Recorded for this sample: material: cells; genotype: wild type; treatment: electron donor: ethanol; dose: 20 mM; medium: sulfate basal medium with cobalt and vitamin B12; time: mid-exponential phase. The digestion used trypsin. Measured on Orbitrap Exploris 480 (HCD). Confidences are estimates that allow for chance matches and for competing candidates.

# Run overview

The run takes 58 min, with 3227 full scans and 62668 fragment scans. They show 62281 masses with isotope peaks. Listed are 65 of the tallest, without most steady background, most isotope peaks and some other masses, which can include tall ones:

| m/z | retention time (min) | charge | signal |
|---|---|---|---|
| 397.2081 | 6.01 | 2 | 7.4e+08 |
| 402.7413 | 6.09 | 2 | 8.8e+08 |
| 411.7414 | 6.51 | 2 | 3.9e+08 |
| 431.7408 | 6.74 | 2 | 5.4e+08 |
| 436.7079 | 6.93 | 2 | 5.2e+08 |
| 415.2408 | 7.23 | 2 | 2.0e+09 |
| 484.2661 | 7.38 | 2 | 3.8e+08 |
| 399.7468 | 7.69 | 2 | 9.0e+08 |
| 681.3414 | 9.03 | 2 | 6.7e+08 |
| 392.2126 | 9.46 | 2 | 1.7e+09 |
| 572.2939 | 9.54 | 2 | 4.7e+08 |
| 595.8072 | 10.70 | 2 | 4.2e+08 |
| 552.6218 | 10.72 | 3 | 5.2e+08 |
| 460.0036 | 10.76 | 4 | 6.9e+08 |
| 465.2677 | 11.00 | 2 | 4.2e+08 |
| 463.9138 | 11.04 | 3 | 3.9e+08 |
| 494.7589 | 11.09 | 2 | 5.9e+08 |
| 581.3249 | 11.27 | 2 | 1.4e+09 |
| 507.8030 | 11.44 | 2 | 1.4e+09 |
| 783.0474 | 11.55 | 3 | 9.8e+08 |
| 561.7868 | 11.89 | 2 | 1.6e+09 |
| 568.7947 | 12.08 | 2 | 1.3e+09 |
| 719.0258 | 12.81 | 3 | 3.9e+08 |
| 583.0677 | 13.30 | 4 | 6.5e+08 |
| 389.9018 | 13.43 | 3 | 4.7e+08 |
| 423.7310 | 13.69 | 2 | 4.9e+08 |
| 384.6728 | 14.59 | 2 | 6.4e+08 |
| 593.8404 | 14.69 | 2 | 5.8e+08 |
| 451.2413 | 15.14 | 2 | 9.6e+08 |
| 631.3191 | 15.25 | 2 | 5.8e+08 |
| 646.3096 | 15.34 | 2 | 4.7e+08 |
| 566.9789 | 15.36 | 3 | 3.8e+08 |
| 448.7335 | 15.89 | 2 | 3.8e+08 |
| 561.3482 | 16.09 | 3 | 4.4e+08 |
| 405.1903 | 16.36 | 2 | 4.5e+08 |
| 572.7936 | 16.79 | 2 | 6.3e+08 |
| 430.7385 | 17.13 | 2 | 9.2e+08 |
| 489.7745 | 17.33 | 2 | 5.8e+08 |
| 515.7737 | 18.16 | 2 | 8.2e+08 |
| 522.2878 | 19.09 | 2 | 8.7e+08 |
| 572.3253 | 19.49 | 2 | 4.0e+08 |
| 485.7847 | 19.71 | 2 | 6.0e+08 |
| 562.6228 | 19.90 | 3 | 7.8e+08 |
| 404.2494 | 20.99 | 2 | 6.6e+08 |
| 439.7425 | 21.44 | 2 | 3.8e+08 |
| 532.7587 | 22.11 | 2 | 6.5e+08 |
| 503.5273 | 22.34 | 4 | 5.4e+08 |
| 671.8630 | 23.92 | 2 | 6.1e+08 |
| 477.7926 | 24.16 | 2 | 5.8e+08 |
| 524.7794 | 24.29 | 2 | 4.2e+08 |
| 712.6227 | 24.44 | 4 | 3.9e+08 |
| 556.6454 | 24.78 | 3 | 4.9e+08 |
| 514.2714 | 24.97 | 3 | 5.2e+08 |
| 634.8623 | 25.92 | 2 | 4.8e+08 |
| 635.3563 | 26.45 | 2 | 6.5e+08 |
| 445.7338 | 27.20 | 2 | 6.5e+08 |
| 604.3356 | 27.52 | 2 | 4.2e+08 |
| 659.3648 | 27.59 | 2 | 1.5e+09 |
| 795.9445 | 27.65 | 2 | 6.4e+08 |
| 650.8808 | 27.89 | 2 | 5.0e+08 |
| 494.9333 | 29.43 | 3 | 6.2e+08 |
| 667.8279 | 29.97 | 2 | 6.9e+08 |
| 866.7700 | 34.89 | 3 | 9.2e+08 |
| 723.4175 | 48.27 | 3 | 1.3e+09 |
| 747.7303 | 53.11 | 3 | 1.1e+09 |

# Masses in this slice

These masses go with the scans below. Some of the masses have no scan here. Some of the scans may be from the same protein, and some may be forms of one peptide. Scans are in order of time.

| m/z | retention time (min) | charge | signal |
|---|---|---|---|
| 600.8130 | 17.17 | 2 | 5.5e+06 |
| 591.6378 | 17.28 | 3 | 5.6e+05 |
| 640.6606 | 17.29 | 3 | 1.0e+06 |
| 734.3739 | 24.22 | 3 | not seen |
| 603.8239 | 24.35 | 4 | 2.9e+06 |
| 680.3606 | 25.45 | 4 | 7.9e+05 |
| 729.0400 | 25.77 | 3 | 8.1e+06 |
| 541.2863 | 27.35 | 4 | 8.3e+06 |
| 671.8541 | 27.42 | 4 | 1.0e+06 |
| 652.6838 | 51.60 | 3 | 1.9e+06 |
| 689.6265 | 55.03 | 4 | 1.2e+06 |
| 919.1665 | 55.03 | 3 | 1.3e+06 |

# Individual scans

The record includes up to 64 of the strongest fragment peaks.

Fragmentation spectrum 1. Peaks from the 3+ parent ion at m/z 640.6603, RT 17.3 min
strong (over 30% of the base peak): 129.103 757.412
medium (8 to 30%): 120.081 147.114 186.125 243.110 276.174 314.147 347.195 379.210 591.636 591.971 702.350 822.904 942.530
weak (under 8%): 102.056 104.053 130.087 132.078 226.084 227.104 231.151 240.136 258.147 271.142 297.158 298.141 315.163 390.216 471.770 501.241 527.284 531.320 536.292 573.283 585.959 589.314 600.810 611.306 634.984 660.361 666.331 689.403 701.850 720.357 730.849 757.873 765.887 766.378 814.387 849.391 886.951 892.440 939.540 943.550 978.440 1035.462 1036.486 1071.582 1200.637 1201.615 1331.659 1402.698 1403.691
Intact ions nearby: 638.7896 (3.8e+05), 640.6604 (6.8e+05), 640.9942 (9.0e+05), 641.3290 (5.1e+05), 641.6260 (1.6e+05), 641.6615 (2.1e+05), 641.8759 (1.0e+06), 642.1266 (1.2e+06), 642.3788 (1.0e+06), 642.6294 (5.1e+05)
First choice: FKNQAMEEGKPEAIAEK - high
Explained peaks:
y1+: 147.11
y3+: 347.20
y5+: 531.32
y6+: 660.36
y7+: 757.41
y7++: 379.21
y9+: 942.53
y9++: 471.77
y10+: 1071.58
y10++: 536.29
y11++: 600.81
y12+: 1331.66
y12++: 666.33
y13+: 1402.70
y13++: 701.85
y14++: 765.89
y16++: 886.95
y16+++: 591.64
b2+: 276.17
b3+: 390.22
b5+: 589.31
b6+: 720.36
b7+: 849.39
b8+: 978.44
b9+: 1035.46
b13++: 730.85
b15++: 822.90
y1-H2O+: 129.10
y1-NH3+: 130.09
y2-H2O+: 258.15
y10-H2O++: 527.28
b6-H2O+: 702.35
b10-H2O++: 573.28
p-NH3+++: 634.98
internal GK: 186.13
internal PE: 227.10
internal NQ: 243.11
internal PEA: 298.14
internal NQA: 314.15
internal PEAIAE: 611.31
Imm-E: 102.06
Imm-M: 104.05
Imm-F: 120.08
y16+++ 13C: 591.97
y13+ 13C: 1403.69

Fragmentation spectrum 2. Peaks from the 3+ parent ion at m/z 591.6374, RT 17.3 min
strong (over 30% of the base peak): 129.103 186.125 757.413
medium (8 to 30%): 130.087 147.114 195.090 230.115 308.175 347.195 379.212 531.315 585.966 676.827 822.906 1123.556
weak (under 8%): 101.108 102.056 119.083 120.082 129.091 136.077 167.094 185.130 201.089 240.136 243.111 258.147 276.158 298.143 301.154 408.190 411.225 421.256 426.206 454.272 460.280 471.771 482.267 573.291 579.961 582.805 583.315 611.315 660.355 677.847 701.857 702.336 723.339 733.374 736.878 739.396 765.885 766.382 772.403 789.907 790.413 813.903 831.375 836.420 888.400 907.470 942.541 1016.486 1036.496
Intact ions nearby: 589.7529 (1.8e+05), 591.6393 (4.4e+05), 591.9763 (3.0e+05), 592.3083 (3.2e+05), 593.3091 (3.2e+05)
Against scan 1, the neutral mass is about 147.07 Da lighter. The two peak together, so the shorter may have broken off the longer in the ion source. Recurring here: scan 1's y5+, y6+, y7+, y7++, y9+, y9++, y13++ and y14++. Moved by the same mass: that scan's b6+ to 573.29 (b5+ here), b7+ to 702.34 (b6+ here), b8+ to 831.38 (b7+ here), b9+ to 888.40 (b8+ here).
First choice: KNQAMEEGKPEAIAEK - high
Explained peaks:
y1+: 147.11
y2+: 276.16
y3+: 347.20
y4+: 460.28
y5+: 531.32
y6+: 660.36
y7+: 757.41
y7++: 379.21
y9+: 942.54
y9++: 471.77
y13++: 701.86
y14++: 765.89
y15++: 822.91
b5+: 573.29
b6+: 702.34
b7+: 831.38
b8+: 888.40
b9+: 1016.49
b15++: 813.90
y1-H2O+: 129.10
y1-NH3+: 130.09
y2-H2O+: 258.15
y7-H2O+: 739.40
a1+: 101.11
p-NH3+++: 585.97
internal AI: 185.13
internal GK: 186.13
internal EA: 201.09
internal NQ: 243.11
internal PEA: 298.14
internal PEAI: 411.23
internal PEAIA: 482.27
Imm-E: 102.06
y14++ 13C: 766.38

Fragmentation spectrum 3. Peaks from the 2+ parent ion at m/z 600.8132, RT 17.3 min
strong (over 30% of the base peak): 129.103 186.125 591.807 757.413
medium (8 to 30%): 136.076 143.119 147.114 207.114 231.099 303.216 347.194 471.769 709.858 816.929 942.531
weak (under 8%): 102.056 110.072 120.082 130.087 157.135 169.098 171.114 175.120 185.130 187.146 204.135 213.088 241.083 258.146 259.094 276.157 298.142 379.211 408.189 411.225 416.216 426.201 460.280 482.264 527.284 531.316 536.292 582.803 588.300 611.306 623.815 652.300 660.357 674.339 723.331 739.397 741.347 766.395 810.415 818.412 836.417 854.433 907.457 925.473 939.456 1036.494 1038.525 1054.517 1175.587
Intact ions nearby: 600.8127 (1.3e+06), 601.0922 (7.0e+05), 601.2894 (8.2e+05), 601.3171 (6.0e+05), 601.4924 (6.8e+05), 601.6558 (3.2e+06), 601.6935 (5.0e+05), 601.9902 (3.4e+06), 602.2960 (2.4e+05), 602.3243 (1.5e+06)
Compared with scan 2, this peptide measures about 572.28 Da lighter. Recurring here: scan 2's y3+, y4+, y5+, y6+, y7+, y7++, y9+ and y9++. Moved by the same mass: scan 2's b7+ to 259.09 (b2+ here).
First choice: EEGKPEAIAEK - high
Explained peaks:
y1+: 147.11
y2+: 276.16
y3+: 347.19
y4+: 460.28
y5+: 531.32
y6+: 660.36
y7+: 757.41
y7++: 379.21
y9+: 942.53
y9++: 471.77
y10++: 536.29
b2+: 259.09
b7+: 741.35
b8+: 854.43
b9+: 925.47
b10+: 1054.52
y1-H2O+: 129.10
y1-NH3+: 130.09
y2-H2O+: 258.15
y7-H2O+: 739.40
y10-H2O++: 527.28
b2-H2O+: 241.08
b4-H2O+: 426.20
b6-H2O+: 652.30
b7-H2O+: 723.33
b8-H2O+: 836.42
b9-H2O+: 907.46
b10-H2O+: 1036.49
a1+: 102.06
a2+: 231.10
p-H2O++: 591.81
internal AI-CO: 157.14
internal AI: 185.13
internal GK: 186.13
internal PEA: 298.14
internal PEAI: 411.23
internal PEAIA: 482.26
internal PEAIAE: 611.31

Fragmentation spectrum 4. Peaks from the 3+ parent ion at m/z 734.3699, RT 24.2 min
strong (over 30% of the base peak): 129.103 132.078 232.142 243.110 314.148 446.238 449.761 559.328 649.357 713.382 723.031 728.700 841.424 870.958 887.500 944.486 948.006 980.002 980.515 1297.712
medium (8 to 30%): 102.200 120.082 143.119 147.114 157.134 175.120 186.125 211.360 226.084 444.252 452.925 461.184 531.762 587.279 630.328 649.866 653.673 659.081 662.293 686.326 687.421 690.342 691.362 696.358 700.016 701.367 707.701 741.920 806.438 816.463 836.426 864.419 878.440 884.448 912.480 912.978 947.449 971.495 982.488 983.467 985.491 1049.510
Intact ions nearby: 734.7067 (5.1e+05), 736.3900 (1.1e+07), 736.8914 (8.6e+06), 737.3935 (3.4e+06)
First choice: NQAM[Oxidation]EEGKPEAIAEKIVDGR - high
Explained peaks:
y1+: 175.12
y2+: 232.14
y4+: 446.24
y5+: 559.33
y6+: 687.42
y7+: 816.46
y8+: 887.50
y8++: 444.25
y12+: 1297.71
y12++: 649.36
y14++: 741.92
y15++: 806.44
y16++: 870.96
y17++: 944.49
y18++: 980.00
y18+++: 653.67
y19+++: 696.36
b2+: 243.11
b3+: 314.15
b4+: 461.18
b16++: 878.44
b18++: 985.49
y17-CH4SO++: 912.48
y18-CH4SO++: 948.01
y18-NH3++: 971.50
b2-NH3+: 226.08
p-NH3+++: 728.70
internal GK: 186.13
y17-CH4SO++ 13C: 912.98

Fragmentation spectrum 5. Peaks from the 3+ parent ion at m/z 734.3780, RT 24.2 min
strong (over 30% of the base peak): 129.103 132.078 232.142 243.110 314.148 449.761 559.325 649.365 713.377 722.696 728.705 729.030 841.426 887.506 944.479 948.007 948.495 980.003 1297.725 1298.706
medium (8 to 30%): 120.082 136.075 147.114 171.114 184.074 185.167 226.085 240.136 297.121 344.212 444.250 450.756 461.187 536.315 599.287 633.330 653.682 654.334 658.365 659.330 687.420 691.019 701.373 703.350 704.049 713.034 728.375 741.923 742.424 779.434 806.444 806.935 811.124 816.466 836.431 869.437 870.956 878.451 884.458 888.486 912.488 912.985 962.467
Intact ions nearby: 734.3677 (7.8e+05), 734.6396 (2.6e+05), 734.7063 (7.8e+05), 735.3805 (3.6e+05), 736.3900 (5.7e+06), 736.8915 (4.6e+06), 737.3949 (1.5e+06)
The same precursor as scan 4 and at about the same time. Shared peaks include scan 4's y8++, y12+, y12++, y14++, y15++, y16++, y17++ and y18++.
First choice: NQAM[Oxidation]EEGKPEAIAEKIVDGR - fairly high
Explained peaks:
y2+: 232.14
y5+: 559.33
y6+: 687.42
y6++: 344.21
y7+: 816.47
y8+: 887.51
y8++: 444.25
y10++: 536.32
y12+: 1297.73
y12++: 649.37
y14++: 741.92
y15++: 806.44
y16++: 870.96
y17++: 944.48
y18++: 980.00
b2+: 243.11
b3+: 314.15
b4+: 461.19
b16++: 878.45
y17-CH4SO++: 912.49
y18-CH4SO++: 948.01
b2-NH3+: 226.09
b3-NH3+: 297.12
b16-H2O++: 869.44
p-H2O+++: 728.38
p-NH3+++: 728.71
y14++ 13C: 742.42
y17-CH4SO++ 13C: 912.99

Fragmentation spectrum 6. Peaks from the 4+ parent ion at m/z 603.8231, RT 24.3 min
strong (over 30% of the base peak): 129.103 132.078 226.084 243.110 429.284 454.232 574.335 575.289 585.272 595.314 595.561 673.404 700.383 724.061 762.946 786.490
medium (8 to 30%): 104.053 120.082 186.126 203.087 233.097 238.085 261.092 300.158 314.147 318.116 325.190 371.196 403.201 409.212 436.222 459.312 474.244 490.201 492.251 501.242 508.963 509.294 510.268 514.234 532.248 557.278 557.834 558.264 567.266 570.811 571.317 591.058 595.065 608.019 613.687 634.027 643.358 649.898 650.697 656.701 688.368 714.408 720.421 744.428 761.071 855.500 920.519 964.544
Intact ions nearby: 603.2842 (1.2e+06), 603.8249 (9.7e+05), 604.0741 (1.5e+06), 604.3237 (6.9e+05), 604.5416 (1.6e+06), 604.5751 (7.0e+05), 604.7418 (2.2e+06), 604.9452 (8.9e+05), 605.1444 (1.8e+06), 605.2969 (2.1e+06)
Relative to scan 4, the neutral mass is about 211.18 Da heavier. Recurring here: scan 4's b2+ and b3+. Moved by the same mass, divided by the ion's charge: scan 4's y18+++ to 724.06 (y20+++ here).
First choice: NQAMEEGKPEAIAEKIVDGRVK - high
Explained peaks:
y4+: 459.31
y5+: 574.34
y6+: 673.40
y7+: 786.49
y10++: 557.83
y12++: 649.90
y14++: 762.95
y14+++: 508.96
y16++: 855.50
y17+++: 613.69
y18+++: 656.70
y19+++: 700.38
y20+++: 724.06
b2+: 243.11
b3+: 314.15
y1-H2O+: 129.10
b2-NH3+: 226.08
Imm-M: 104.05
y14+++ 13C: 509.29

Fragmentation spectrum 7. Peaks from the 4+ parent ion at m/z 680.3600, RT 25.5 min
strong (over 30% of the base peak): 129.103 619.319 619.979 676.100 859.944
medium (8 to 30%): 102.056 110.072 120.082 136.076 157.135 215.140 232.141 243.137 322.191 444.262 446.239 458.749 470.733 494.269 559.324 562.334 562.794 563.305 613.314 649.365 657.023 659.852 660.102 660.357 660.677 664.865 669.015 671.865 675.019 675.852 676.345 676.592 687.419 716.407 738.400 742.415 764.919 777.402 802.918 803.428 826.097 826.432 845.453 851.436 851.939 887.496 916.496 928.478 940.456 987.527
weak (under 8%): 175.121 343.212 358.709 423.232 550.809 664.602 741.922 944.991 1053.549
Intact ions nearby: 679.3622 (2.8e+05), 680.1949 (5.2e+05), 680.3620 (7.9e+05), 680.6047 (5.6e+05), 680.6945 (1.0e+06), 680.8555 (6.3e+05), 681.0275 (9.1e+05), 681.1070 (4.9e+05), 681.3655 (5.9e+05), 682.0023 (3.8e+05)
Against scan 5, the neutral mass is about 517.30 Da heavier. Shared peaks include that scan's y2+, y5+, y6+, y8+, y12++ and y14++.
First choice: EIFKNQAM[Oxidation]EEGKPEAIAEKIVDGR - fairly high
Explained peaks:
y1+: 175.12
y2+: 232.14
y4+: 446.24
y5+: 559.32
y6+: 687.42
y8+: 887.50
y8++: 444.26
y12++: 649.37
y14++: 741.92
y22+++: 826.10
b2+: 243.14
a1+: 102.06
a2+: 215.14
p-H2O++++: 675.85
p-NH3++++: 676.10
Imm-F: 120.08
p-NH3++++ 13C: 676.35
p-NH3++++ 13C2: 676.59
y22+++ 13C: 826.43

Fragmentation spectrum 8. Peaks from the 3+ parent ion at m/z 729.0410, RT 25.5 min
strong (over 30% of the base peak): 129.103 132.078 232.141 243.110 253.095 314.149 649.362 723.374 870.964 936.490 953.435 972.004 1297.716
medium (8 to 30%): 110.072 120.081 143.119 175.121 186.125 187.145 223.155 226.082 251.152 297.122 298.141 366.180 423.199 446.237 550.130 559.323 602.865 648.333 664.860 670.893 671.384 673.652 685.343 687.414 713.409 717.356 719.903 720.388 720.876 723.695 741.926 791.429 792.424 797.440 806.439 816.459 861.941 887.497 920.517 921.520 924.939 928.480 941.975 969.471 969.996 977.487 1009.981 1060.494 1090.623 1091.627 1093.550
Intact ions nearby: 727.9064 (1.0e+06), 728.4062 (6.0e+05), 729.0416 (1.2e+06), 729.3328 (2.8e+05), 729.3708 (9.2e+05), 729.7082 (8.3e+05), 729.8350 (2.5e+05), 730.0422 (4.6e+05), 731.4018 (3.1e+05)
Compared with scan 4, the neutral mass is about 15.99 Da lighter. The peaks in common include that scan's y6+, y7+, y8+, y12+, y12++, y14++, y15++ and y16++. Shifted by that mass, divided by the ion's charge: that scan's b18++ to 977.49, y17++ to 936.49, y18++ to 972.00.
First choice: NQAMEEGKPEAIAEKIVDGR - high
Explained peaks:
y1+: 175.12
y2+: 232.14
y4+: 446.24
y5+: 559.32
y6+: 687.41
y7+: 816.46
y8+: 887.50
y12+: 1297.72
y12++: 649.36
y13++: 713.41
y14++: 741.93
y15++: 806.44
y16++: 870.96
y17++: 936.49
y18++: 972.00
b2+: 243.11
b3+: 314.15
b18++: 977.49
y15-H2O++: 797.44
b2-NH3+: 226.08
b3-NH3+: 297.12
internal GK: 186.13
internal PEA: 298.14

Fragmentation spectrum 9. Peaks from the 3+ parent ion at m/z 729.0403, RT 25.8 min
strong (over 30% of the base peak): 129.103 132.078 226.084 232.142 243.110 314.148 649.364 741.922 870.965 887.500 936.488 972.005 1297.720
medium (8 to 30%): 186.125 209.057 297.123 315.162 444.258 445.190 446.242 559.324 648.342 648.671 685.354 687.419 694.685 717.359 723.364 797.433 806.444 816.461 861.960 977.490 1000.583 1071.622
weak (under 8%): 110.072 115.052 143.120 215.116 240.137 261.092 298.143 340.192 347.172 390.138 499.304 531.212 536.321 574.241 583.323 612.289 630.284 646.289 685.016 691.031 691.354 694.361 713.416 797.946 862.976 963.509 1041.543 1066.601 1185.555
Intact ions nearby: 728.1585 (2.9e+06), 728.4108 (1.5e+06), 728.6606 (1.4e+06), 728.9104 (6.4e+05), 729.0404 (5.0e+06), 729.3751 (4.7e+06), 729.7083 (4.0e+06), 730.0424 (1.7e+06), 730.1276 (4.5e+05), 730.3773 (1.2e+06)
Same precursor as scan 8 and at about the same time. Shared peaks include that scan's y12+, y12++, y13++, y14++, y15++, y16++, y17++ and y18++.
First choice: NQAMEEGKPEAIAEKIVDGR - high
Explained peaks:
y2+: 232.14
y3+: 347.17
y4+: 446.24
y5+: 559.32
y6+: 687.42
y7+: 816.46
y8+: 887.50
y8++: 444.26
y9+: 1000.58
y10+: 1071.62
y12+: 1297.72
y12++: 649.36
y13++: 713.42
y14++: 741.92
y15++: 806.44
y16++: 870.97
y17++: 936.49
y18++: 972.01
y18+++: 648.34
b2+: 243.11
b3+: 314.15
b4+: 445.19
b18++: 977.49
y15-H2O++: 797.43
y16-H2O++: 861.96
b2-NH3+: 226.08
b3-NH3+: 297.12
a2+: 215.12
p-NH3+++: 723.36
internal GK: 186.13
internal ME: 261.09
internal PEA: 298.14
internal MEE: 390.14
y18+++ 13C: 648.67

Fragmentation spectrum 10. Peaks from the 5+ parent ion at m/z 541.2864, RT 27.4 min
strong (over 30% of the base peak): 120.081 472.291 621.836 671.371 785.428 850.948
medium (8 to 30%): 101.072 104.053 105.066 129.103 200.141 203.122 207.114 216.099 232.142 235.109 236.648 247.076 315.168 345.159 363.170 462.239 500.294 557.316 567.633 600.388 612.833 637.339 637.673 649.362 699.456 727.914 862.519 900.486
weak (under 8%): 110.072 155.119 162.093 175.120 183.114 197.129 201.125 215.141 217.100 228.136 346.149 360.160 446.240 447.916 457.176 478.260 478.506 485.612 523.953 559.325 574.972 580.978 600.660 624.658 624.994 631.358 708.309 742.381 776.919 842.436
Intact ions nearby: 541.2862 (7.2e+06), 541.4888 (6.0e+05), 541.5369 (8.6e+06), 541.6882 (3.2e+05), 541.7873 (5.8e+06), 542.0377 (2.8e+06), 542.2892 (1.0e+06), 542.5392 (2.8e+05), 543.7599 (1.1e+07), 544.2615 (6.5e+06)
Compared with scan 7, the neutral mass is about 16.02 Da lighter. The peaks in common include scan 7's y1+, y2+, y4+, y5+ and y12++.
First choice: EIFKNQAMEEGKPEAIAEKIVDGR - fairly high
Explained peaks:
y1+: 175.12
y2+: 232.14
y4+: 446.24
y5+: 559.33
y12++: 649.36
y16+++: 580.98
y17+++: 624.66
b4-H2O+: 500.29
b6-H2O+: 742.38
a2+: 215.14
internal EGK: 315.17
Imm-Q: 101.07
Imm-M: 104.05
Imm-F: 120.08
y17+++ 13C: 624.99
Likely co-fragmented peptide: FSQVMDLVENHYVKPVTR (4+, m/z 541.29): b2+ 235.11, b3+ 363.17, b4+ 462.24, y4+ 472.29, y5+ 600.39, y6+ 699.46, b6+ 708.31, y7+ 862.52

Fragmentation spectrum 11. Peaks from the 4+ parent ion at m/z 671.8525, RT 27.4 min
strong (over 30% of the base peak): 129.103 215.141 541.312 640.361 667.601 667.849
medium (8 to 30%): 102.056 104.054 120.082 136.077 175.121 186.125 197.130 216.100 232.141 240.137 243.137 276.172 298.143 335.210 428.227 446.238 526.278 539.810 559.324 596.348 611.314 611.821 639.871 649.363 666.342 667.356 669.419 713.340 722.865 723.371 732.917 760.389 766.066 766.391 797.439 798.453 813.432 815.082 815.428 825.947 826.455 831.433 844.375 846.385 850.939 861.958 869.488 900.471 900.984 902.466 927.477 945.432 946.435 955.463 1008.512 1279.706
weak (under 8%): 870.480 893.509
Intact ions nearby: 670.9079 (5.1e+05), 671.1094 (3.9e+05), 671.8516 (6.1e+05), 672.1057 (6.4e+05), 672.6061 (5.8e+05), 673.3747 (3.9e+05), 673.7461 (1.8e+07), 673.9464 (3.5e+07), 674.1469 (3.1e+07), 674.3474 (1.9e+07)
First choice: none found

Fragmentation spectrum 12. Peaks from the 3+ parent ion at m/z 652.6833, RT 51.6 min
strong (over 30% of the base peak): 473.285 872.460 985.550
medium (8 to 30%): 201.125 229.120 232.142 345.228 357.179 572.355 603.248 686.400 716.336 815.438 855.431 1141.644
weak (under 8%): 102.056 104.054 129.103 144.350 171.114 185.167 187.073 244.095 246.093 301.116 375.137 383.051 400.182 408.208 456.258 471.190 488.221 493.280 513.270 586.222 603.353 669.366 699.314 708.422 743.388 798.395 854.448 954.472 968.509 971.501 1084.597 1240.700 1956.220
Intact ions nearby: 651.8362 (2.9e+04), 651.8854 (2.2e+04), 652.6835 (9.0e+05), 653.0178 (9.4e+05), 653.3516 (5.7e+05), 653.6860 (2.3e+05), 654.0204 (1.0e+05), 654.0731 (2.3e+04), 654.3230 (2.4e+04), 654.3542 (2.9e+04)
First choice: DLMNELVGVIGENVQIGR - high
Explained peaks:
y2+: 232.14
y3+: 345.23
y4+: 473.29
y5+: 572.36
y6+: 686.40
y7+: 815.44
y8+: 872.46
y9+: 985.55
y9++: 493.28
y11+: 1141.64
y12+: 1240.70
b2+: 229.12
b5+: 603.25
b6+: 716.34
b9+: 971.50
b10+: 1084.60
y4-NH3+: 456.26
y6-NH3+: 669.37
y8-H2O+: 854.45
y8-NH3+: 855.43
y9-NH3+: 968.51
b5-NH3+: 586.22
b6-NH3+: 699.31
b9-NH3+: 954.47
a2+: 201.13
internal IG: 171.11
internal GE: 187.07
internal NE: 244.10
internal MN: 246.09
internal GEN: 301.12
internal NEL: 357.18
internal MNE: 375.14
internal LMNE: 488.22
Imm-E: 102.06
Imm-M: 104.05

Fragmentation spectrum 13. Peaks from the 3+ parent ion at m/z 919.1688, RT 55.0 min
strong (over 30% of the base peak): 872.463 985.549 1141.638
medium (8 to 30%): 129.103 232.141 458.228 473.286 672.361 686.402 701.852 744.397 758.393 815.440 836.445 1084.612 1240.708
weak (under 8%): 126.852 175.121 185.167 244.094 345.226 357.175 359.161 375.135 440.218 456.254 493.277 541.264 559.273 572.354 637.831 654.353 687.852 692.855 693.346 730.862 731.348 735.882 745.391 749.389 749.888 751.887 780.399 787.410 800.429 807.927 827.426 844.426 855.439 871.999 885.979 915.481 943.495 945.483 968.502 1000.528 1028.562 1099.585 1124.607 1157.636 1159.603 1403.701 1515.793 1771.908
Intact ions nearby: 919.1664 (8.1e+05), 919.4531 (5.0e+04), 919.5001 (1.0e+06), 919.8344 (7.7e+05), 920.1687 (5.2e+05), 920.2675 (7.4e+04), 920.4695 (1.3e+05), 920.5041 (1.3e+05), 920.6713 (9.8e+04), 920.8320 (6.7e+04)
Against scan 12, this peptide measures about 799.46 Da heavier. Recurring here: scan 12's y5+, y6+, y7+, y8+, y9+, y9++, y11+ and y12+. Moved by the same mass: scan 12's b2+ to 1028.56 (b9+ here), b6+ to 1515.79 (b13+ here).
First choice: DDKVTIKDLMNELVGVIGENVQIGR - high
Explained peaks:
y1+: 175.12
y2+: 232.14
y3+: 345.23
y4+: 473.29
y5+: 572.35
y6+: 686.40
y7+: 815.44
y8+: 872.46
y9+: 985.55
y9++: 493.28
y10+: 1084.61
y11+: 1141.64
y12+: 1240.71
b3+: 359.16
b4+: 458.23
b5+: 559.27
b6+: 672.36
b8+: 915.48
b9+: 1028.56
b10+: 1159.60
b12++: 701.85
b13+: 1515.79
b13++: 758.39
b14++: 807.93
b15++: 836.45
b16++: 885.98
y4-NH3+: 456.25
y8-NH3+: 855.44
y11-NH3+: 1124.61
b4-H2O+: 440.22
b5-H2O+: 541.26
b6-H2O+: 654.35
b12-H2O++: 692.86
b12-NH3++: 693.35
b13-H2O++: 749.39
b13-NH3++: 749.89
b15-H2O++: 827.43
internal NE: 244.09
internal MNE: 375.14

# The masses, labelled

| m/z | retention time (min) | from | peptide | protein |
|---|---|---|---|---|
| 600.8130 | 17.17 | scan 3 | EEGKPEAIAEK | tsf |
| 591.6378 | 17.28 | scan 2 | KNQAMEEGKPEAIAEK | tsf |
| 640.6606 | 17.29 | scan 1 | FKNQAMEEGKPEAIAEK | tsf |
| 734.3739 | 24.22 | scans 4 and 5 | NQAM[Oxidation]EEGKPEAIAEKIVDGR | tsf |
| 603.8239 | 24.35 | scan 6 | NQAMEEGKPEAIAEKIVDGRVK | tsf |
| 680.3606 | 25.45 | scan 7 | EIFKNQAM[Oxidation]EEGKPEAIAEKIVDGR | tsf |
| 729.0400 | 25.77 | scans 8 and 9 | NQAMEEGKPEAIAEKIVDGR | tsf |
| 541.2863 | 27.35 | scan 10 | EIFKNQAMEEGKPEAIAEKIVDGR | tsf |
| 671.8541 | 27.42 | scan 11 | no label | - |
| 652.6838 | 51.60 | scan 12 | DLMNELVGVIGENVQIGR | tsf |
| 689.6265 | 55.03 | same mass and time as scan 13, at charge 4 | DDKVTIKDLMNELVGVIGENVQIGR | tsf |
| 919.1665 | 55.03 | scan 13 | DDKVTIKDLMNELVGVIGENVQIGR | tsf |

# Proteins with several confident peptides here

- Scans 1, 2, 3, 4, 5, 6, 7, 8, 9, 10, 12 and 13: 8 peptides of Elongation factor Ts (tsf, A0A4V0YQI2, Solidesulfovibrio carbinolicus). These scans cover residues 125-150 and 166-190 of its 200 residues.